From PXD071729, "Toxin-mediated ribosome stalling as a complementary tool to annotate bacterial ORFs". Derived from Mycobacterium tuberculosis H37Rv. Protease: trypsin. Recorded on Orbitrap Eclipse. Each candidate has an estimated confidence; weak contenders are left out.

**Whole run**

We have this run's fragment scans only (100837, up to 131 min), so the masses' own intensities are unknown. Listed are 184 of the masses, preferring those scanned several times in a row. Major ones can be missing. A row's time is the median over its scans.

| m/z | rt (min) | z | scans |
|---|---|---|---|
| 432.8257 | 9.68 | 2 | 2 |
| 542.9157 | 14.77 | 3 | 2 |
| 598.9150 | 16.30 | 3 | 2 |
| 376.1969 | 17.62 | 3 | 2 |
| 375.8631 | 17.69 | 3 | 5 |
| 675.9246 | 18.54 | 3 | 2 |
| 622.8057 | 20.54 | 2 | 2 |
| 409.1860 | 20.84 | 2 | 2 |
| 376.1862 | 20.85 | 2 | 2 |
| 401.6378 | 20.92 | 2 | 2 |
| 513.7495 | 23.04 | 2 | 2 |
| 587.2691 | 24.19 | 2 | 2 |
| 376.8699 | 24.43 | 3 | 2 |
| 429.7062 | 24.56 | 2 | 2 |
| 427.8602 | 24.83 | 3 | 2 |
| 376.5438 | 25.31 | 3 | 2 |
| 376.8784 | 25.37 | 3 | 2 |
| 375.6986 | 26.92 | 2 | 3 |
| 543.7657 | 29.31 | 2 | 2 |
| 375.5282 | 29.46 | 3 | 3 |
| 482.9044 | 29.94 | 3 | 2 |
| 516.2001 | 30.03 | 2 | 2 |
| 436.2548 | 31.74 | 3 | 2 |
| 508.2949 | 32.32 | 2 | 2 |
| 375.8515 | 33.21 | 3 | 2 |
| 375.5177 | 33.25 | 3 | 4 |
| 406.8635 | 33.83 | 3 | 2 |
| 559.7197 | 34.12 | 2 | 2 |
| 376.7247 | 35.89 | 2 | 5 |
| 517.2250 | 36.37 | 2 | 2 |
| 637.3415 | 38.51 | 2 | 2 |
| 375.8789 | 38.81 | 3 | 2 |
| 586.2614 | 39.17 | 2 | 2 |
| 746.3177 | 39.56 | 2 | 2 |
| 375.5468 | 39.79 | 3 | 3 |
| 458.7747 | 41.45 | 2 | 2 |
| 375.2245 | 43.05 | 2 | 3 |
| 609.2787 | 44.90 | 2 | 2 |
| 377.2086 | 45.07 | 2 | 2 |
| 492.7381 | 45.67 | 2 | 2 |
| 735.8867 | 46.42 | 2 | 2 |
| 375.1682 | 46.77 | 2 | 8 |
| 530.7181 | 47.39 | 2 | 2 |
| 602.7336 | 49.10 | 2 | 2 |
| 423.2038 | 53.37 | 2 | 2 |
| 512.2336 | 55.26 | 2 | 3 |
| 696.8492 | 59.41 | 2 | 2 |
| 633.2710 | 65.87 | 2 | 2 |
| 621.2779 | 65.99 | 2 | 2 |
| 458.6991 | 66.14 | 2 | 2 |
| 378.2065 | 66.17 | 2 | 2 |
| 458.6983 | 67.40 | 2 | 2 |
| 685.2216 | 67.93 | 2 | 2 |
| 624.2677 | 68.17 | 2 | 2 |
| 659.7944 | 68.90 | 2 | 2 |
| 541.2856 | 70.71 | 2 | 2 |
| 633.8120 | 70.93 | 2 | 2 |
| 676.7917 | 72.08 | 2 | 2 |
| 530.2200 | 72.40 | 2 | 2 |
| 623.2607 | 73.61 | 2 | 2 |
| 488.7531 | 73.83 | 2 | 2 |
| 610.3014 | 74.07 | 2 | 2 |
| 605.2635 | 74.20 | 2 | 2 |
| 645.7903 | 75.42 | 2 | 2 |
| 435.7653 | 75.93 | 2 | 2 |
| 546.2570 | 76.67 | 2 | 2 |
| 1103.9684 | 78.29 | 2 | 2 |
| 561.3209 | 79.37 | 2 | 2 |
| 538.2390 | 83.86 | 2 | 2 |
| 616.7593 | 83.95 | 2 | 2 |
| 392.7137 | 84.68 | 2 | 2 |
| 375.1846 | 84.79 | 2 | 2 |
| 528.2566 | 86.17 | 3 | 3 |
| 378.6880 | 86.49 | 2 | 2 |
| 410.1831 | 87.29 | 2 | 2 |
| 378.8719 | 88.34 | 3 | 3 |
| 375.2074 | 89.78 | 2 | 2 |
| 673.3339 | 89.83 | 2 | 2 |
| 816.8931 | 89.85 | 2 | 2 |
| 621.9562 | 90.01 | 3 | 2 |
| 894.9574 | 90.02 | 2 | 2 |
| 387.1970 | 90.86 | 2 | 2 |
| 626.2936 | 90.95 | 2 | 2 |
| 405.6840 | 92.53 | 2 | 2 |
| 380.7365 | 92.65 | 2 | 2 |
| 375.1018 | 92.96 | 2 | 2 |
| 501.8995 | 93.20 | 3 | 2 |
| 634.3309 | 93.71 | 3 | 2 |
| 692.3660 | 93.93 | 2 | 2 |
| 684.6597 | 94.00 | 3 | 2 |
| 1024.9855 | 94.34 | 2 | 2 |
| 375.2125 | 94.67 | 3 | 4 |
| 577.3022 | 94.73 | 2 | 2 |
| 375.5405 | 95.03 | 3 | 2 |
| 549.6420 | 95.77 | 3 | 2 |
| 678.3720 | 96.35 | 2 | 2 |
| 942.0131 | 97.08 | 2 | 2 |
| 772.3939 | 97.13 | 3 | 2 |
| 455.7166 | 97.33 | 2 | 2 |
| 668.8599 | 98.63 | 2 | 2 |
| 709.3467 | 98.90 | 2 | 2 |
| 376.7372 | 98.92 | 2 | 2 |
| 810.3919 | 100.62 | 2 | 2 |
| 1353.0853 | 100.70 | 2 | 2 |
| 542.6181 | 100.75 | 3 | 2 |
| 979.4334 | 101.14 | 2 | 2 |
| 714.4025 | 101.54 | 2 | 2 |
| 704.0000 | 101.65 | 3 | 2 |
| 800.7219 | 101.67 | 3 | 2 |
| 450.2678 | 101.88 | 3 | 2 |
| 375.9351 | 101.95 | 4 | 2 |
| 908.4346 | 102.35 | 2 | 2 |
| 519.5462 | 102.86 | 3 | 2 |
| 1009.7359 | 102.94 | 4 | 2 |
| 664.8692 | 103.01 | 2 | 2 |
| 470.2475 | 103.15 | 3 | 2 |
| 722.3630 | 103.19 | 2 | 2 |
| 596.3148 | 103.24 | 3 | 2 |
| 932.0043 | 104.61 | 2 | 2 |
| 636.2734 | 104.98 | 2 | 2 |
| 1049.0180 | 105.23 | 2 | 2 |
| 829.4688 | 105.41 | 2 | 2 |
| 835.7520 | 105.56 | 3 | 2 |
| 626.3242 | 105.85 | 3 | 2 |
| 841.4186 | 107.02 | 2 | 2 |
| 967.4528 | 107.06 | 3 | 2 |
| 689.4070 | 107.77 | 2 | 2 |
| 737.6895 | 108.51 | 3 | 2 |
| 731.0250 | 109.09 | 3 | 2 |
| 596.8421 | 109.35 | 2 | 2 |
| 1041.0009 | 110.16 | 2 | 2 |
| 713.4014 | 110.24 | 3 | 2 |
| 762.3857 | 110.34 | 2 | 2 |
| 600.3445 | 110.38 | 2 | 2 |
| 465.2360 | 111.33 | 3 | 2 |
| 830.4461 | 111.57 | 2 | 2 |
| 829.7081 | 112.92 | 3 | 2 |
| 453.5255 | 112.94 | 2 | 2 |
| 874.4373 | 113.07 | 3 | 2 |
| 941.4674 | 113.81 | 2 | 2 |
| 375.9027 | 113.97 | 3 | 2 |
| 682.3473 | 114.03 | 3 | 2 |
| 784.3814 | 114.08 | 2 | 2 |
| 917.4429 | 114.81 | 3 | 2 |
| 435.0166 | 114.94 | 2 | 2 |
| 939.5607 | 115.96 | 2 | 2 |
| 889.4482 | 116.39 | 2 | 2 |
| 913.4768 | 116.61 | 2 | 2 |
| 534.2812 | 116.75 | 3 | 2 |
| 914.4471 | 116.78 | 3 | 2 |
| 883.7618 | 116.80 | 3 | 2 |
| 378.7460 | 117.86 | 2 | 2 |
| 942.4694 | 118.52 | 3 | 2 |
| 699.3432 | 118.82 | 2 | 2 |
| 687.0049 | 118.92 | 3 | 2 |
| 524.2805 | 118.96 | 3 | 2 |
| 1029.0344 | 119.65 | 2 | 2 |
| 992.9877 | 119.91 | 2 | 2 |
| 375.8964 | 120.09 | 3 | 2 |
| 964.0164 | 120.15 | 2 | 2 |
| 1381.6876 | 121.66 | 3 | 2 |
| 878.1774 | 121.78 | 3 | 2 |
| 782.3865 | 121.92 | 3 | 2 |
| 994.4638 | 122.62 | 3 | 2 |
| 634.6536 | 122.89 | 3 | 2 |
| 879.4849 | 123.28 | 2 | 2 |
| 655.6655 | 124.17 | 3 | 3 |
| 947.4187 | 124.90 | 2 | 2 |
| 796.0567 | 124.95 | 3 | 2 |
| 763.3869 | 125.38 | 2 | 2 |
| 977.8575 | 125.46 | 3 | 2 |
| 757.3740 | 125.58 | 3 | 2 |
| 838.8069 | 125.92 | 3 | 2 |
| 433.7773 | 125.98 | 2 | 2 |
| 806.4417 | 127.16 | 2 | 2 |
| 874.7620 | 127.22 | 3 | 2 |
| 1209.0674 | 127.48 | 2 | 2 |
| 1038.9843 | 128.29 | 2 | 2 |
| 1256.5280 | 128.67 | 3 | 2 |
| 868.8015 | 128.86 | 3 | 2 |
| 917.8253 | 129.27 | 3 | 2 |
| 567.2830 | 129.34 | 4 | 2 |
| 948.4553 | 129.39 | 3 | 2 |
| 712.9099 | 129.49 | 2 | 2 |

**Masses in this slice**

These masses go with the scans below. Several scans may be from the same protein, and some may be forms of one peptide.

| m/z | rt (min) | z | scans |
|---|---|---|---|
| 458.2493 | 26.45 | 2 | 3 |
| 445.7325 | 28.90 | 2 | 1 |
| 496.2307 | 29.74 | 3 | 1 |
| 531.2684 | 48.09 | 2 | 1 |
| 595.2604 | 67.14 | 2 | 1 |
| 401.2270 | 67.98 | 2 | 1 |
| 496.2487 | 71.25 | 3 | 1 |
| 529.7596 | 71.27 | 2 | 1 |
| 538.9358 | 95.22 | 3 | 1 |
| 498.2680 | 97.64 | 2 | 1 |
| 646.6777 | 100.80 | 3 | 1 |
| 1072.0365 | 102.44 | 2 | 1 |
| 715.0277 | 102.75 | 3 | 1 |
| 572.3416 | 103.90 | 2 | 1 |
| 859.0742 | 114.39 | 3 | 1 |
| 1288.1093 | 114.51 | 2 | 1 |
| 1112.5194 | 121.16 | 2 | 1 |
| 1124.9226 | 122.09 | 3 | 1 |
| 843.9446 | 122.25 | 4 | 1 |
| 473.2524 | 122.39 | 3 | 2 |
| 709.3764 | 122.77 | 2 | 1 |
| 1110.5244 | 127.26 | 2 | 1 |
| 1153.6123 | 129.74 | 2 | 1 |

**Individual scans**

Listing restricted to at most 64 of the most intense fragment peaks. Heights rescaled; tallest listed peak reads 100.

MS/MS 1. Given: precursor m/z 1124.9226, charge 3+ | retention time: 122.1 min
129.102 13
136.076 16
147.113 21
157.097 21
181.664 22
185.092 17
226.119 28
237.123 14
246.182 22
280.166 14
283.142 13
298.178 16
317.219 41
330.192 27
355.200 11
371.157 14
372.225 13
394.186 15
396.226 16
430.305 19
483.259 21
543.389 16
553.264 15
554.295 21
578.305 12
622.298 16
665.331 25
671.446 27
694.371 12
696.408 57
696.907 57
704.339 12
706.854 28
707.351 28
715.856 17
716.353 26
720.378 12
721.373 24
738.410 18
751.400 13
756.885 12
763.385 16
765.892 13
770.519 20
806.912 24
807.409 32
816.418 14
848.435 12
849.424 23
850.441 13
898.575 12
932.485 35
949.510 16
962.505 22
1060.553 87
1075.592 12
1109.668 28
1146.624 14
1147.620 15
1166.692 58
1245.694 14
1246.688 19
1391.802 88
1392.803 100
Top candidate: SPLGQALAGHQPGDTVTYSTPQGPNQVQLLAVK
Confidence in the match: 0.99
Alternatives: n/a
Interpreted peaks: 147.113 y1, 246.182 y2, 317.219 y3, 430.305 y4, 543.389 y5, 671.446 y6, 770.519 y7, 898.575 y8, 1109.668 y10, 1166.692 y11, 1391.802 y13, 696.408 y13^2, 185.092 b2, 298.178 b3, 355.200 b4, 483.259 b5, 554.295 b6, 738.410 b8, 932.485 b10, 1060.553 b11, 665.331 b14^2, 715.856 b15^2, 129.102 y1-H2O, 280.166 b3-H2O, 706.854 b15-H2O^2, 707.351 b15-NH3^2, 756.885 b16-NH3^2, 806.912 b17-H2O^2, 807.409 b17-NH3^2, 157.097 a2, 226.119 internal QP, 283.142 internal QPG, 371.157 internal PGDT, 394.186 internal AGHQ, 396.226 internal PLGQ, 622.298 internal PQGPNQ, 136.076 imm Y, 696.907 y13^2 iso1, 716.353 b15^2 iso1, 1392.803 y13 iso1

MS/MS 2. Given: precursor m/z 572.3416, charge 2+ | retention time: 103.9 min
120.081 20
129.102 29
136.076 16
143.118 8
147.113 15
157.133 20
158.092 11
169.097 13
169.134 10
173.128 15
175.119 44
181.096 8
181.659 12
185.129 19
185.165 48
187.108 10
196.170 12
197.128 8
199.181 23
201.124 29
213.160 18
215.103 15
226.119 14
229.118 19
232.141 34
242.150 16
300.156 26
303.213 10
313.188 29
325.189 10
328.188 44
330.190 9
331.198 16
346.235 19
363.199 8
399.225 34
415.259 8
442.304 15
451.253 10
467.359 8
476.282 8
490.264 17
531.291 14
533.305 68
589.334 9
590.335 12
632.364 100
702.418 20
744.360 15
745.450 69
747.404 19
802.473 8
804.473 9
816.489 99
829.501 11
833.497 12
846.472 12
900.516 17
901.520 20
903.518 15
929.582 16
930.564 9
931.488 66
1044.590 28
Top candidate: VDIAIVGLSTR
Confidence in the match: 0.99
Alternatives: n/a
Interpreted peaks: 175.119 y1, 363.199 y3, 476.282 y4, 533.305 y5, 632.364 y6, 745.450 y7, 816.489 y8, 929.582 y9, 1044.590 y10, 215.103 b2, 328.188 b3, 399.225 b4, 158.092 y1-NH3, 187.108 a2, 300.156 internal DIA

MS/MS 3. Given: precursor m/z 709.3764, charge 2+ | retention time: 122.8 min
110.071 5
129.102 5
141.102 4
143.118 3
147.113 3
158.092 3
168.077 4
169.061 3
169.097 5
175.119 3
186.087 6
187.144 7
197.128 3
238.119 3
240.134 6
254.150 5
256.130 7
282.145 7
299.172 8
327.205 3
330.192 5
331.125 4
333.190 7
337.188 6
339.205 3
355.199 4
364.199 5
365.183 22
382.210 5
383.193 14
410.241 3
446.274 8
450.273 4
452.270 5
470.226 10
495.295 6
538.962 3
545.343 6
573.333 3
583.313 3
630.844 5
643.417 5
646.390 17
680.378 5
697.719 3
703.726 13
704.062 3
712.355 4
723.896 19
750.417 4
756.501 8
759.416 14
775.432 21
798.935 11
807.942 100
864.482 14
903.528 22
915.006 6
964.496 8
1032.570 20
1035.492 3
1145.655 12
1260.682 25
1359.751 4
Top candidate: AVVLAHDHDEAIK
Confidence in the match: 0.90
Alternatives: n/a
Interpreted peaks: 147.113 y1, 712.355 y6, 1035.492 y9, 129.102 y1-H2O, 143.118 a2, 110.071 imm H
Looks chimeric with: QGLTLPASVDLEKETVITGR, charge 3, m/z 709.73; its peaks: 175.119 y1, 186.087 b2, 299.172 b3, 333.190 y3, 446.274 y4, 545.343 y5, 646.390 y6, 775.432 y7, 903.528 y8, 1032.570 y9, 1145.655 y10, 1260.682 y11, 1359.751 y12

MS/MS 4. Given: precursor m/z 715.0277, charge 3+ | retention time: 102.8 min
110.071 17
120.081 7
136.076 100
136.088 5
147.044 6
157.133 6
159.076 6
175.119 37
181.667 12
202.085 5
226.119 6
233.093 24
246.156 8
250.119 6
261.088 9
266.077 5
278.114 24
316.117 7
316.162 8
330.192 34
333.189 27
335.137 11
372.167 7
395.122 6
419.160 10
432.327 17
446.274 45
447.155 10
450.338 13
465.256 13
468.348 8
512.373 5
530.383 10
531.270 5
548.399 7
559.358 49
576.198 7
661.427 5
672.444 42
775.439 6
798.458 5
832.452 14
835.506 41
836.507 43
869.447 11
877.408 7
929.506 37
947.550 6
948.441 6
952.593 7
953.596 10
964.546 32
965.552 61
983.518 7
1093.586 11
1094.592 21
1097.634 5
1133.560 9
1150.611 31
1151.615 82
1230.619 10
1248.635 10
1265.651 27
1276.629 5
Top candidate: TGPTPWSGSETLPGGTEVTLR
Confidence in the match: 0.90
Alternatives: n/a
Interpreted peaks: 175.119 y1, 832.452 y8, 929.506 y9, 465.256 y9^2, 159.076 b2
Looks chimeric with: YNGEEYLILSAR, charge 2, m/z 714.36; its peaks: 246.156 y2, 278.114 b2, 333.189 y3, 335.137 b3, 446.274 y4, 559.358 y5, 672.444 y6, 835.506 y7, 964.546 y8, 1093.586 y9, 1150.611 y10

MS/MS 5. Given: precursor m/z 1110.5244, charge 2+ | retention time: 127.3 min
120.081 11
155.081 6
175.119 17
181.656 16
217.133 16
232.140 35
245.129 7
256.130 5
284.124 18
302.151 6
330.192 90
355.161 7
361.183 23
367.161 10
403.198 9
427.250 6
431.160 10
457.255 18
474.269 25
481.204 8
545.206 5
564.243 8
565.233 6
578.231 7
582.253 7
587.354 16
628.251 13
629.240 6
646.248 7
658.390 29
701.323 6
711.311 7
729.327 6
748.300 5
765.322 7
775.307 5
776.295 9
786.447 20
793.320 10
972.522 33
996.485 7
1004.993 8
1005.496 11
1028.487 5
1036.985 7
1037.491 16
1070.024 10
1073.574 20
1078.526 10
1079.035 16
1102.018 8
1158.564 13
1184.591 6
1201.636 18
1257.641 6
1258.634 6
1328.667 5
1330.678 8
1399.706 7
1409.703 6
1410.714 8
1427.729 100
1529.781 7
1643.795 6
Top candidate: FPGEM(+15.99)NTPEQTWQALLEGR
Confidence in the match: 0.99
Alternatives: n/a
Interpreted peaks: 175.119 y1, 232.140 y2, 361.183 y3, 474.269 y4, 587.354 y5, 658.390 y6, 786.447 y7, 972.522 y8, 1073.574 y9, 1201.636 y10, 1330.678 y11, 1427.729 y12, 1036.985 y18^2, 245.129 b2, 302.151 b3, 578.231 b5, 793.320 b7, 1410.714 y12-NH3, 1004.993 y18-CH4SO^2, 1028.487 y18-NH3^2, 775.307 b7-H2O, 776.295 b7-NH3, 217.133 a2, 765.322 a7, 1078.526 p-CH4SO^2, 1102.018 p-NH3^2, 155.081 internal PG, 284.124 internal PGE, 355.161 internal PEQ, 431.160 internal PGEM(+15.99), 545.206 internal PGEM(+15.99)N, 646.248 internal PGEM(+15.99)NT, 120.081 imm F, 1005.496 y18-CH4SO^2 iso1, 1037.491 y18^2 iso1, 1079.035 p-CH4SO^2 iso1

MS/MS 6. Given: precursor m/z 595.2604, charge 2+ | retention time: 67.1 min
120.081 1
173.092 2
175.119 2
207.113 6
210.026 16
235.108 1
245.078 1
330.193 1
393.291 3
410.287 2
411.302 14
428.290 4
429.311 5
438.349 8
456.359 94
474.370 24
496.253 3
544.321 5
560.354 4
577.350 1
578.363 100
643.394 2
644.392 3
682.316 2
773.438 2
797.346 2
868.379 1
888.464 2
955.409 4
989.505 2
Top candidate: SFSADADGYTR
Confidence in the match: 0.90
Alternatives: n/a
Interpreted peaks: 175.119 y1, 496.253 y4, 682.316 y6, 797.346 y7, 868.379 y8, 955.409 y9, 235.108 b2, 207.113 a2, 120.081 imm F

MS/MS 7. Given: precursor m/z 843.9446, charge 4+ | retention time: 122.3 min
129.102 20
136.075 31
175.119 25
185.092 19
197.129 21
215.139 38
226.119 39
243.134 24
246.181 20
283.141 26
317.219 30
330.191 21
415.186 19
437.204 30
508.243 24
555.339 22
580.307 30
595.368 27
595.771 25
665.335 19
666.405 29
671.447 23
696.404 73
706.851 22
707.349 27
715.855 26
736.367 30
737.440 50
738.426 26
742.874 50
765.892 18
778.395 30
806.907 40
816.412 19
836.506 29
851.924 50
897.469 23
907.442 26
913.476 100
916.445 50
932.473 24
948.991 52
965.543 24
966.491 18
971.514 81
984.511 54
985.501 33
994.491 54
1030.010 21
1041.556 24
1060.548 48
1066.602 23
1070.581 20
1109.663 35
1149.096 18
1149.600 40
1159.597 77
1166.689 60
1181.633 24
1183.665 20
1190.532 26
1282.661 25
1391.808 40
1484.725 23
The same neutral mass as scan 1, at another charge and at about the same time. Shared peaks include that scan's b15^2, y2, y3, y6, y10, y11, y13 and y13^2.
Top candidate: SPLGQALAGHQPGDTVTYSTPQGPNQVQLLAVK
Confidence in the match: 0.90
Alternatives: n/a
Interpreted peaks: 246.181 y2, 317.219 y3, 671.447 y6, 1109.663 y10, 555.339 y10^2, 1166.689 y11, 1391.808 y13, 696.404 y13^2, 185.092 b2, 738.426 b8, 1060.548 b11, 665.335 b14^2, 715.855 b15^2, 129.102 y1-H2O, 706.851 b15-H2O^2, 707.349 b15-NH3^2, 806.907 b17-H2O^2, 283.141 internal QPG, 136.075 imm Y
Looks chimeric with: ELETAGVEFASDTDTEVAAHLVAR, charge 3, m/z 844.42; its peaks: 175.119 y1, 243.134 b2, 595.368 y5, 666.405 y6, 737.440 y7, 836.506 y8, 1066.602 y10, 1181.633 y11

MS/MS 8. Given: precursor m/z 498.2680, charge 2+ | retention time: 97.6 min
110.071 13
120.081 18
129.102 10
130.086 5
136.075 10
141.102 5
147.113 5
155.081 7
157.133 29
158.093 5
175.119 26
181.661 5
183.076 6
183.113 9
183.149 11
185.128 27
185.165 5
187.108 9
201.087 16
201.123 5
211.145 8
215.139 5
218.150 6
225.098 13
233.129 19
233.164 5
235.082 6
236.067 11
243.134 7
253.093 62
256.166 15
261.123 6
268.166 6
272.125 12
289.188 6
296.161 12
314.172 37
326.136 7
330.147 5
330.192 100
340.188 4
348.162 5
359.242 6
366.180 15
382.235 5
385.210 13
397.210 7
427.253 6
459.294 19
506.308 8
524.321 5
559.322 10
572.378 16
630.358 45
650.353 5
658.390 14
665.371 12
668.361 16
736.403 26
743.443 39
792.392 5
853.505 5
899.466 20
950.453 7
Top candidate: DHLAAELAR
Confidence in the match: 0.99
Alternatives: n/a
Interpreted peaks: 175.119 y1, 359.242 y3, 559.322 y5, 630.358 y6, 743.443 y7, 253.093 b2, 366.180 b3, 158.093 y1-NH3, 235.082 b2-H2O, 348.162 b3-H2O, 225.098 a2, 256.166 internal LAA, 272.125 internal AAE, 296.161 internal AEL-H2O, 314.172 internal AEL, 385.210 internal LAAE, 110.071 imm H

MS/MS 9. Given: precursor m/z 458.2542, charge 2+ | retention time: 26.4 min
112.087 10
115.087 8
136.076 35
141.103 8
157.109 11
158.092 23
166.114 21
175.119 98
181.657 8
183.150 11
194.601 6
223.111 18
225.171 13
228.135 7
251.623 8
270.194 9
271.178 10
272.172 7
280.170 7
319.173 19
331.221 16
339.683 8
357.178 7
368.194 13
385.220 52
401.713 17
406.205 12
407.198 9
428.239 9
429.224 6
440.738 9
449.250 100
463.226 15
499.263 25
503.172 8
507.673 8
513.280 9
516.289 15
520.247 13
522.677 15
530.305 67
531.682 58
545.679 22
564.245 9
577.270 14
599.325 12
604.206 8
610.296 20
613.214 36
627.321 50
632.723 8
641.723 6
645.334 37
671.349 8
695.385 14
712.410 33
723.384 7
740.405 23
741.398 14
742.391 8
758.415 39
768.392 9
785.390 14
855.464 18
Top candidate: INELDRR
Confidence in the match: 0.98
Alternatives: n/a
Interpreted peaks: 175.119 y1, 331.221 y2, 280.170 y4^2, 401.713 y6^2, 228.135 b2, 357.178 b3, 157.109 y1-H2O, 158.092 y1-NH3, 428.239 y3-H2O, 429.224 y3-NH3, 671.349 y5-NH3, 785.390 y6-NH3, 723.384 b6-H2O, 449.250 p-H2O^2, 112.087 imm R-NH3
Looks chimeric with: RIDNQLR, charge 2, m/z 457.76; its peaks: 270.194 b2, 385.220 b3, 499.263 b4, 530.305 y4, 627.321 b5, 645.334 y5, 740.405 b6, 758.415 y6

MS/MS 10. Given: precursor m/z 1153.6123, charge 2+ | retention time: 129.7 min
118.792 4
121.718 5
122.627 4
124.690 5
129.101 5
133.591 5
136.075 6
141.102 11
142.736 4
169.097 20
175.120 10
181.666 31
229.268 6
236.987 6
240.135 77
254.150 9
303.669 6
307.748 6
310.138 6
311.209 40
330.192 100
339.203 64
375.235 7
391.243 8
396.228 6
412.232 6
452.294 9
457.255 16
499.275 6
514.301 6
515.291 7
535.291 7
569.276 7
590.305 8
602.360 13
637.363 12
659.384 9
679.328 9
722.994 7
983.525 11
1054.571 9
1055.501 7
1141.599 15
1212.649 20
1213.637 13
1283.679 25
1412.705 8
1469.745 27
Top candidate: PAAVIGQSLGEAASAYFAGGLSLR
Confidence in the match: 0.99
Alternatives: n/a
Interpreted peaks: 175.120 y1, 375.235 y3, 602.360 y6, 983.525 y9, 1054.571 y10, 1141.599 y11, 1212.649 y12, 1283.679 y13, 1412.705 y14, 1469.745 y15, 169.097 b2, 240.135 b3, 339.203 b4, 452.294 b5, 637.363 b7, 141.102 a2, 311.209 a4, 136.075 imm Y

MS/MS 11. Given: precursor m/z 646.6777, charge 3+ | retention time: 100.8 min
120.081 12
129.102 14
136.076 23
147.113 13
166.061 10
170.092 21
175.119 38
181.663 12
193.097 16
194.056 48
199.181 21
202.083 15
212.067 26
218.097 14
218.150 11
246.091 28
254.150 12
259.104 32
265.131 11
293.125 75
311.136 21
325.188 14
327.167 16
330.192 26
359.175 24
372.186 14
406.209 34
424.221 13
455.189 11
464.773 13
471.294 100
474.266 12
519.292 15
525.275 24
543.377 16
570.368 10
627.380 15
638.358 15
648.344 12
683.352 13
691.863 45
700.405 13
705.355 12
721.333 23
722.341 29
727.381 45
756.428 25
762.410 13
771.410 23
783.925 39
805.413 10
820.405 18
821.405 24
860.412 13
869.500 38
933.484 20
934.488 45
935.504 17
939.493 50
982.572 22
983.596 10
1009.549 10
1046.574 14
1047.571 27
Top candidate: SNGLIAPNQDAQADVLRR
Confidence in the match: 0.90
Alternatives: n/a
Interpreted peaks: 175.119 y1, 543.377 y4, 464.773 y8^2, 691.863 y12^2, 727.381 y13^2, 783.925 y14^2, 202.083 b2, 259.104 b3, 372.186 b4, 683.352 y12-NH3^2
Looks chimeric with: NMLLVSEC(+57.02)VAR, charge 2, m/z 646.33; its peaks: 246.091 b2, 359.175 b3, 721.333 y6, 820.405 y7, 933.484 y8, 1046.574 y9

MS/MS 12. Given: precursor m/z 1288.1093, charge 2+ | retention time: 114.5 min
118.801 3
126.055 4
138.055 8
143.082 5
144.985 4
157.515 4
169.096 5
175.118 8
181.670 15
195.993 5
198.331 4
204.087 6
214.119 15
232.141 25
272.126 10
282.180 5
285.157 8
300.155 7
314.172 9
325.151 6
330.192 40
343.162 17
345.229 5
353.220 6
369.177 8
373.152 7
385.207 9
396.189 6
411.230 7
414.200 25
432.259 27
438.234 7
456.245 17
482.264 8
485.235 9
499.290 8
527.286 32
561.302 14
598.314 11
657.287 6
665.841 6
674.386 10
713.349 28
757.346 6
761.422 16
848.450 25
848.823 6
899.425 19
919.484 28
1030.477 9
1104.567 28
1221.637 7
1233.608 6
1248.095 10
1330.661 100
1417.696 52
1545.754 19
Top candidate: AAAAELADWMQSPEGQASSLESIGR
Confidence in the match: 0.99
Alternatives: n/a
Interpreted peaks: 175.118 y1, 232.141 y2, 345.229 y3, 432.259 y4, 561.302 y5, 674.386 y6, 761.422 y7, 848.450 y8, 919.484 y9, 1104.567 y11, 1233.608 y12, 1330.661 y13, 665.841 y13^2, 1417.696 y14, 1545.754 y15, 143.082 b2, 214.119 b3, 285.157 b4, 414.200 b5, 527.286 b6, 598.314 b7, 713.349 b8, 899.425 b9, 1030.477 b10, 396.189 b5-H2O, 499.290 a6, 272.126 internal AAE, 300.155 internal LAD, 314.172 internal AEL, 343.162 internal AAAE, 373.152 internal ADW, 385.207 internal AAEL

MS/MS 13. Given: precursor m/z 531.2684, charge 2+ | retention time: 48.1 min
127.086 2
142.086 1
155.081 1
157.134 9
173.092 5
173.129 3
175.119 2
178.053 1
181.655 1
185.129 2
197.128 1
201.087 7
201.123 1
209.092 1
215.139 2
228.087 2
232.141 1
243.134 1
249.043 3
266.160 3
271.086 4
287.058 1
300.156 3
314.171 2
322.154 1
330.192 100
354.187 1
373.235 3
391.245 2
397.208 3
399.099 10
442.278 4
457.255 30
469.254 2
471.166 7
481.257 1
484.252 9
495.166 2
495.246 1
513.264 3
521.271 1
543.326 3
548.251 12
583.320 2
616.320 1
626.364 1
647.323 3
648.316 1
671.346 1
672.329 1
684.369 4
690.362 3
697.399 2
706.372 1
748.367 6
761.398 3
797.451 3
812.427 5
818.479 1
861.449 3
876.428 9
Top candidate: AELTVPEM(+15.99)R
Confidence in the match: 0.90
Alternatives: n/a
Interpreted peaks: 175.119 y1, 322.154 y2, 548.251 y4, 647.323 y5, 748.367 y6, 861.449 y7, 201.087 b2, 314.171 b3, 484.252 y4-CH4SO, 583.320 y5-CH4SO, 684.369 y6-CH4SO, 797.451 y7-CH4SO, 397.208 b4-H2O, 173.092 a2
Looks chimeric with: AIDAM(+15.99)TPIGR, charge 2, m/z 530.78; its peaks: 185.129 b2, 232.141 y2, 300.156 b3, 442.278 y4, 543.326 y5, 690.362 y6, 761.398 y7, 876.428 y8

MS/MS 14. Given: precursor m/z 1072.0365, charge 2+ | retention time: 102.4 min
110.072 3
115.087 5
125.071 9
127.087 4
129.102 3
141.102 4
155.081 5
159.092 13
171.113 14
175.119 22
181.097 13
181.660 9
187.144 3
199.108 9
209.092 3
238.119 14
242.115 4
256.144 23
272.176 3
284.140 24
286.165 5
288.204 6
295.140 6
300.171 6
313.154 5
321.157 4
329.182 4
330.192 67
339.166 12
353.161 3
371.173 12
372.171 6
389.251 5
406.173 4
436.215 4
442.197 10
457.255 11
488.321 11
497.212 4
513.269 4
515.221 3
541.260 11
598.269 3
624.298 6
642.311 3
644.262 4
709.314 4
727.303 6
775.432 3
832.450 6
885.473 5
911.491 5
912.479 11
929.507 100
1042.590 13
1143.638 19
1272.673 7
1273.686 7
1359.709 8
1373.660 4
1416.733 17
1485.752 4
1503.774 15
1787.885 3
Same neutral mass as scan 4, in a different charge state and at about the same time. Recurring here: that scan's y1, y8 and y9.
Top candidate: TGPTPWSGSETLPGGTEVTLR
Confidence in the match: 0.98
Alternatives: n/a
Interpreted peaks: 175.119 y1, 288.204 y2, 389.251 y3, 488.321 y4, 775.432 y7, 832.450 y8, 929.507 y9, 1042.590 y10, 1143.638 y11, 1272.673 y12, 1359.709 y13, 1416.733 y14, 1503.774 y15, 911.491 y9-H2O, 912.479 y9-NH3, 1485.752 y15-H2O, 238.119 b3-H2O, 339.166 b4-H2O, 436.215 b5-H2O, 127.087 internal GP-CO, 155.081 internal GP, 171.113 internal PT-CO, 181.097 internal PT-H2O, 199.108 internal PT, 256.144 internal PW-CO, 284.140 internal PW, 313.154 internal PGGT, 353.161 internal PWS-H2O, 371.173 internal PWS, 442.197 internal PGGTE, 541.260 internal PGGTEV, 159.092 imm W, 1273.686 y12 iso1

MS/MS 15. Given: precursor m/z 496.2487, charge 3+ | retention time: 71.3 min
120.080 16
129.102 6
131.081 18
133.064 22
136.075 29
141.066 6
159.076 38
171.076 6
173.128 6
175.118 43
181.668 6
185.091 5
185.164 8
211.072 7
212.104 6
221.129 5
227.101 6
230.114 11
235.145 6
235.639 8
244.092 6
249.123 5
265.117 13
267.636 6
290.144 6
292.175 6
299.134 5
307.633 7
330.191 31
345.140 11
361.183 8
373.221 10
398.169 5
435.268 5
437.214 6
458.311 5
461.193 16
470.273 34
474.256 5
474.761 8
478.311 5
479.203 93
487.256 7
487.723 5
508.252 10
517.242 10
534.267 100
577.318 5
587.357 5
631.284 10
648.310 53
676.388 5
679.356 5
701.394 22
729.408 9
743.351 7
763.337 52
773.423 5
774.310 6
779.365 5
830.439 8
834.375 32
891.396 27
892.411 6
Top candidate: ASGPQDYANIPPTR
Confidence in the match: 0.90
Alternatives: n/a
Interpreted peaks: 175.118 y1, 373.221 y3, 470.273 y4, 235.639 y4^2, 159.076 b2, 141.066 b2-H2O, 131.081 a2, 136.075 imm Y
Looks chimeric with: TGADNPFDR, charge 2, m/z 496.73; its peaks: 230.114 b3, 290.144 y2, 345.140 b4, 437.214 y3, 534.267 y4, 648.310 y5, 763.337 y6, 834.375 y7, 891.396 y8

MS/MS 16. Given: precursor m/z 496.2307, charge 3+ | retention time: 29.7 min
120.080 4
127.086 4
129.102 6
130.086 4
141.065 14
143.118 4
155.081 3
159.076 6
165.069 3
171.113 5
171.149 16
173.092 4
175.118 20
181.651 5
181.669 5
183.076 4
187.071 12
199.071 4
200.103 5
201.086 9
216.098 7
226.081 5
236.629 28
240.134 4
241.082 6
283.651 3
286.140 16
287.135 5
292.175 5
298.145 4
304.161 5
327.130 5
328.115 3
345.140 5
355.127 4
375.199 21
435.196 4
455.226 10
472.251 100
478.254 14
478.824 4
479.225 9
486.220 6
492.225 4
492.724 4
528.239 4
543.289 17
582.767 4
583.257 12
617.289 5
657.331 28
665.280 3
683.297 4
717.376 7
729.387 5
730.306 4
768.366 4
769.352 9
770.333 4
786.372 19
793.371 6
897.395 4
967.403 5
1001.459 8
Top candidate: ADVAESQENAPAER
Confidence in the match: 0.99
Alternatives: n/a
Interpreted peaks: 175.118 y1, 304.161 y2, 375.199 y3, 472.251 y4, 236.629 y4^2, 543.289 y5, 657.331 y6, 786.372 y7, 1001.459 y9, 187.071 b2, 286.140 b3, 486.220 b5, 287.135 y2-NH3, 455.226 y4-NH3, 768.366 y7-H2O, 769.352 y7-NH3, 492.225 y9-H2O^2, 492.724 y9-NH3^2, 683.297 b7-H2O, 159.076 a2, 143.118 internal VA-CO, 171.113 internal VA, 173.092 internal AE-CO, 183.076 internal AE-H2O, 201.086 internal AE, 216.098 internal SQ, 240.134 internal APA, 327.130 internal ESQ-H2O, 345.140 internal ESQ

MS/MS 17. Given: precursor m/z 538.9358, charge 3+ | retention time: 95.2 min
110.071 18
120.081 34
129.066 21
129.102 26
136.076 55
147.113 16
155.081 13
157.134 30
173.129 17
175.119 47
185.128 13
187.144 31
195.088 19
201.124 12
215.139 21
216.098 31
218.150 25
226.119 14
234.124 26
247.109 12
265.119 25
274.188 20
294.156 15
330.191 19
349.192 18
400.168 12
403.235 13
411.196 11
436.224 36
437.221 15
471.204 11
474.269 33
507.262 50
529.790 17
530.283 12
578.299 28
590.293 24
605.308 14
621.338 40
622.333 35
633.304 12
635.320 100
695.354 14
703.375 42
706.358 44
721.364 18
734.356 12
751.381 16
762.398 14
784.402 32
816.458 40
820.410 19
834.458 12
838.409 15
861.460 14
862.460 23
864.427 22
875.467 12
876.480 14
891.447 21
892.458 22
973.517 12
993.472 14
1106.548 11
Top candidate: TNVGHLESAAGAASMAK
Confidence in the match: 0.99
Alternatives: n/a
Interpreted peaks: 147.113 y1, 218.150 y2, 349.192 y3, 436.224 y4, 507.262 y5, 578.299 y6, 635.320 y7, 706.358 y8, 864.427 y10, 993.472 y11, 1106.548 y12, 216.098 b2, 622.333 b6, 751.381 b7, 838.409 b8, 590.293 b13^2, 129.102 y1-H2O, 201.124 y2-NH3, 605.308 b6-NH3, 734.356 b7-NH3, 411.196 b8-NH3^2, 129.066 internal AG, 195.088 internal GH, 294.156 internal VGH, 110.071 imm H

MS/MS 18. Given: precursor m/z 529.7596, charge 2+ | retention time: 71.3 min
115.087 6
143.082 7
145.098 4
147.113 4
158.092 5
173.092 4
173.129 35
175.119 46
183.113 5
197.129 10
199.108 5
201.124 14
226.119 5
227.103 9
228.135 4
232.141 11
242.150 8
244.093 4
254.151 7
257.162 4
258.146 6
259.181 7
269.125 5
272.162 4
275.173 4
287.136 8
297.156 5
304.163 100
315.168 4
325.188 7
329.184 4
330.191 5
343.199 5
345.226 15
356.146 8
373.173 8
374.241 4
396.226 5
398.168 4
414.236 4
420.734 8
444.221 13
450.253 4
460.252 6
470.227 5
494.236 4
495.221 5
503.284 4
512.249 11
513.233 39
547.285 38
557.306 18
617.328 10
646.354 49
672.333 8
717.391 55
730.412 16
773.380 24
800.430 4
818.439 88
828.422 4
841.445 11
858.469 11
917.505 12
Top candidate: DGITDLPDGR
Confidence in the match: 0.99
Alternatives: n/a
Interpreted peaks: 175.119 y1, 232.141 y2, 444.221 y4, 557.306 y5, 672.333 y6, 773.380 y7, 158.092 y1-NH3, 258.146 a3
Looks chimeric with: AAVTAVSDAVR, charge 2, m/z 530.29; its peaks: 143.082 b2, 242.150 b3, 343.199 b4, 345.226 y3, 414.236 b5, 460.252 y4, 547.285 y5, 646.354 y6, 717.391 y7, 818.439 y8, 917.505 y9

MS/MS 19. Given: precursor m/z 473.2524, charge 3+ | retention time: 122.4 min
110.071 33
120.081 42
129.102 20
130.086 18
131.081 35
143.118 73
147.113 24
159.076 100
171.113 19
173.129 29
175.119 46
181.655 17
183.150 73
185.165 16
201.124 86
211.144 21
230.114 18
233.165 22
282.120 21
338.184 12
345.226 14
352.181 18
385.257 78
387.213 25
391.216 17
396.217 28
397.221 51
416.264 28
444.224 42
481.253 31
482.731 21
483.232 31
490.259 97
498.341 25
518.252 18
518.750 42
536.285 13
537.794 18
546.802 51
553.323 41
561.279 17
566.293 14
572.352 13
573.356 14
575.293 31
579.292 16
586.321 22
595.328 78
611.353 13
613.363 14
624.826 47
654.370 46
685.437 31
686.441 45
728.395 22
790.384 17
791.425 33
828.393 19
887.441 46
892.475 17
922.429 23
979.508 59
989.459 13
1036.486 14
Top candidate: AVVLAHDHDEAIK
Confidence in the match: 0.90
Alternatives: n/a
Interpreted peaks: 147.113 y1, 575.293 y5, 482.731 y8^2, 518.252 y9^2, 171.113 b2, 129.102 y1-H2O, 130.086 y1-NH3, 573.356 b6-H2O, 143.118 a2, 110.071 imm H
Looks chimeric with: TGAPISTHTHAGLR, charge 3, m/z 473.59; its peaks: 159.076 b2, 175.119 y1, 230.114 b3, 345.226 y3, 416.264 y4, 553.323 y5, 654.370 y6, 791.425 y7, 892.475 y8, 979.508 y9

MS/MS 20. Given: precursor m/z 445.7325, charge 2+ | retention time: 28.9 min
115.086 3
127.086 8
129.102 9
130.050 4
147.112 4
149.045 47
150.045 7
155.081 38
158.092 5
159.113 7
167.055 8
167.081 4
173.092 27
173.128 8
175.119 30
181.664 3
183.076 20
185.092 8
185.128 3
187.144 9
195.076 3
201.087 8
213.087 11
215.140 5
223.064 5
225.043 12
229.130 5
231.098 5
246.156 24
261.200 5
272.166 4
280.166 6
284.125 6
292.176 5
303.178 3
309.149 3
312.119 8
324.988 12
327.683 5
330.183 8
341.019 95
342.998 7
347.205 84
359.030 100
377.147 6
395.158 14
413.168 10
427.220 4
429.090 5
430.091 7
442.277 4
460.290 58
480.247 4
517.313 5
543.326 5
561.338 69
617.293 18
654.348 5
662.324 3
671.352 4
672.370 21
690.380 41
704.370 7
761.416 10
Top candidate: EAETLTAR
Confidence in the match: 0.99
Alternatives: n/a
Interpreted peaks: 175.119 y1, 246.156 y2, 347.205 y3, 460.290 y4, 561.338 y5, 690.380 y6, 761.416 y7, 201.087 b2, 158.092 y1-NH3, 229.130 y2-NH3, 442.277 y4-H2O, 543.326 y5-H2O, 272.166 y5-H2O^2, 672.370 y6-H2O, 183.076 b2-H2O, 312.119 b3-H2O, 413.168 b4-H2O, 173.092 a2, 187.144 internal TL-CO, 213.087 internal ET-H2O, 215.140 internal TL, 231.098 internal ET

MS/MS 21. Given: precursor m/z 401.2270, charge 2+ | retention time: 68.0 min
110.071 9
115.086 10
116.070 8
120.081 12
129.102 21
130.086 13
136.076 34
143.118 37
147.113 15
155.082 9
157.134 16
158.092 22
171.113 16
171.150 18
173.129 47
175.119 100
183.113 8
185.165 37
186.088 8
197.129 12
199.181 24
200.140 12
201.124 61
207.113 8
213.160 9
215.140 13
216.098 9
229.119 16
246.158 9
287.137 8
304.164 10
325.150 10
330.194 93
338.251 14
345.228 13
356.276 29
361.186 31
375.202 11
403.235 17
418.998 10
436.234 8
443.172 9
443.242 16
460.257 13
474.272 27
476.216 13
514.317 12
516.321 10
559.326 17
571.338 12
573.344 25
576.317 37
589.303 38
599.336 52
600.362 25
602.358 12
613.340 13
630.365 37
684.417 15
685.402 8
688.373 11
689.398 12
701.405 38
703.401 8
Top candidate: DLVVAER
Confidence in the match: 0.40
Alternatives: IVIDADR [0.35]; LDVLGER [0.05]; something unlisted [0.20]
Interpreted peaks, taking the likeliest candidate: 175.119 y1, 304.164 y2, 375.202 y3, 474.272 y4, 573.344 y5, 229.119 b2, 158.092 y1-NH3, 287.137 y2-NH3, 201.124 a2
Looks chimeric with: VANLVER, charge 2, m/z 400.74; its peaks: 171.113 b2, 403.235 y3, 516.321 y4, 630.365 y5, 701.405 y6

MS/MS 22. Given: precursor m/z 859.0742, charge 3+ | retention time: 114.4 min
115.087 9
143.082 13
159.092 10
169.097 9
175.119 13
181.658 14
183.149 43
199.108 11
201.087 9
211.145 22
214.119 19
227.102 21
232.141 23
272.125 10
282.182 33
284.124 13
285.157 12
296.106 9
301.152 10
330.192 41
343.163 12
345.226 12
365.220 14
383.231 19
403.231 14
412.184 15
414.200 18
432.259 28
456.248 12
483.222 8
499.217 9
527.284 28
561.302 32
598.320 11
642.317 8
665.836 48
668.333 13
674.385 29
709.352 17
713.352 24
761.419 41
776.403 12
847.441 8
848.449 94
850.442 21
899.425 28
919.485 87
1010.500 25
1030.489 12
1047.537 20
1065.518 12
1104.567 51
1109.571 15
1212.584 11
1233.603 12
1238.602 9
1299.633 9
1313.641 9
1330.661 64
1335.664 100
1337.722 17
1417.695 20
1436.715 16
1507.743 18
The same neutral mass as scan 12, at another charge and at about the same time. The peaks in common include scan 12's y7, y8, y9, y11, y12, y13, y13^2 and y14.
Top candidate: AAAAELADWMQSPEGQASSLESIGR
Confidence in the match: 0.99
Alternatives: n/a
Interpreted peaks: 175.119 y1, 232.141 y2, 345.226 y3, 432.259 y4, 561.302 y5, 674.385 y6, 761.419 y7, 848.449 y8, 919.485 y9, 1047.537 y10, 1104.567 y11, 1233.603 y12, 1330.661 y13, 665.836 y13^2, 1417.695 y14, 709.352 y14^2, 143.082 b2, 214.119 b3, 285.157 b4, 414.200 b5, 527.284 b6, 598.320 b7, 713.352 b8, 899.425 b9, 1313.641 y13-NH3, 115.087 a2, 199.108 internal PE-CO, 201.087 internal AE, 227.102 internal PE, 272.125 internal AAE, 284.124 internal PEG, 343.163 internal AAAE, 412.184 internal PEGQ, 483.222 internal PEGQA, 159.092 imm W
Looks chimeric with: PIATPEVYAEMLGQAK, charge 2, m/z 859.45; its peaks: 211.145 b2, 282.182 b3, 383.231 b4, 403.231 y4, 776.403 y7, 847.441 y8, 1010.500 y9, 1109.571 y10, 1335.664 y12, 1436.715 y13, 1507.743 y14

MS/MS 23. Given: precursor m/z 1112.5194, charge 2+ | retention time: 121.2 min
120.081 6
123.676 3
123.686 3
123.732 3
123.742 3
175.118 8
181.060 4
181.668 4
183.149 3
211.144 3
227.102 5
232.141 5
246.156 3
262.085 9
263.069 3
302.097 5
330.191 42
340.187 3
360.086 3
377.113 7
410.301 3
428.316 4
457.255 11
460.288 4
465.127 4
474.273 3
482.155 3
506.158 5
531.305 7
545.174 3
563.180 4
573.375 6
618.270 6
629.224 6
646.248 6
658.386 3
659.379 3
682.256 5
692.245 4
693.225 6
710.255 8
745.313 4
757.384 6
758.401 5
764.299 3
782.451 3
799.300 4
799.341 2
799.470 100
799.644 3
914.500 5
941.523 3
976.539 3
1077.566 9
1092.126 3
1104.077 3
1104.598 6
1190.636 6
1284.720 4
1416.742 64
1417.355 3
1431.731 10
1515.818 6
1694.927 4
Top candidate: FPGEM(+15.99)NTPEQTW(+3.99)QALLEGR
Confidence in the match: 0.40
Alternatives: something unlisted [0.60]
Interpreted peaks: 175.118 y1, 232.141 y2, 474.273 y4, 658.386 y6, 976.539 y8, 1077.566 y9, 1431.731 y12, 120.081 imm F

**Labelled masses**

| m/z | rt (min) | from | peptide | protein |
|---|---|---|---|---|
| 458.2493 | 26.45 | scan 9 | INELDRR | Rv3788 |
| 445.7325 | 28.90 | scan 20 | EAETLTAR | Rv3788 |
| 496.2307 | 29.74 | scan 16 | ADVAESQENAPAER | pks13 |
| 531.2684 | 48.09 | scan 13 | AELTVPEM(+15.99)R | pks13 |
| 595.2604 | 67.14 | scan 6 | SFSADADGYTR | pks13 |
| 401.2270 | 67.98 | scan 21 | DLVVAER (only a guess) | - |
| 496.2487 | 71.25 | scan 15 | ASGPQDYANIPPTR | pks13 |
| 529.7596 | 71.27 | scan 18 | DGITDLPDGR | pks13 |
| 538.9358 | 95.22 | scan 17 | TNVGHLESAAGAASMAK | pks13 |
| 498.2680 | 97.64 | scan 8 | DHLAAELAR | Rv3788 |
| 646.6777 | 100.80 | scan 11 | SNGLIAPNQDAQADVLRR | pks13 |
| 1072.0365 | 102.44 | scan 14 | TGPTPWSGSETLPGGTEVTLR | Rv3788 |
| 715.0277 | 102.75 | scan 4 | TGPTPWSGSETLPGGTEVTLR | Rv3788 |
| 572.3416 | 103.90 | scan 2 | VDIAIVGLSTR | pks13 |
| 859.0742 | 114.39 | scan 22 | AAAAELADWMQSPEGQASSLESIGR | pks13 |
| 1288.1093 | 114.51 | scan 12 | AAAAELADWMQSPEGQASSLESIGR | pks13 |
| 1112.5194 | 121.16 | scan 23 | FPGEM(+15.99)NTPEQTW(+3.99)QALLEGR (only a guess) | pks13, if the peptide is right |
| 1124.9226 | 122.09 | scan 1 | SPLGQALAGHQPGDTVTYSTPQGPNQVQLLAVK | Rv3788 |
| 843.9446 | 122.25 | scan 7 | SPLGQALAGHQPGDTVTYSTPQGPNQVQLLAVK | Rv3788 |
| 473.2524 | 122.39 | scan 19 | AVVLAHDHDEAIK | pks13 |
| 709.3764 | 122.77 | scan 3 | AVVLAHDHDEAIK | pks13 |
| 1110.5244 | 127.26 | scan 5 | FPGEM(+15.99)NTPEQTWQALLEGR | pks13 |
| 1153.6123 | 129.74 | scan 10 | PAAVIGQSLGEAASAYFAGGLSLR | pks13 |

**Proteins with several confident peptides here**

- Scans 1, 4, 7, 8, 9, 14 and 20: 5 peptides of Uncharacterized protein Rv3788 (Rv3788, P9WKW7). These scans cover residues 16-24, 66-72, 75-95 and 118-158 of its 161 residues.
- Scans 2, 3, 5, 6, 10, 11, 12, 13, 15, 16, 17, 18, 19 and 22: 12 peptides of Polyketide synthase Pks13 (pks13, I6X8D2). These scans cover residues 2-24, 117-156, 341-351, 388-405, 459-475, 639-663, 675-687, 794-817 and 1048-1061 of its 1733 residues. Scan 23 may belong here too.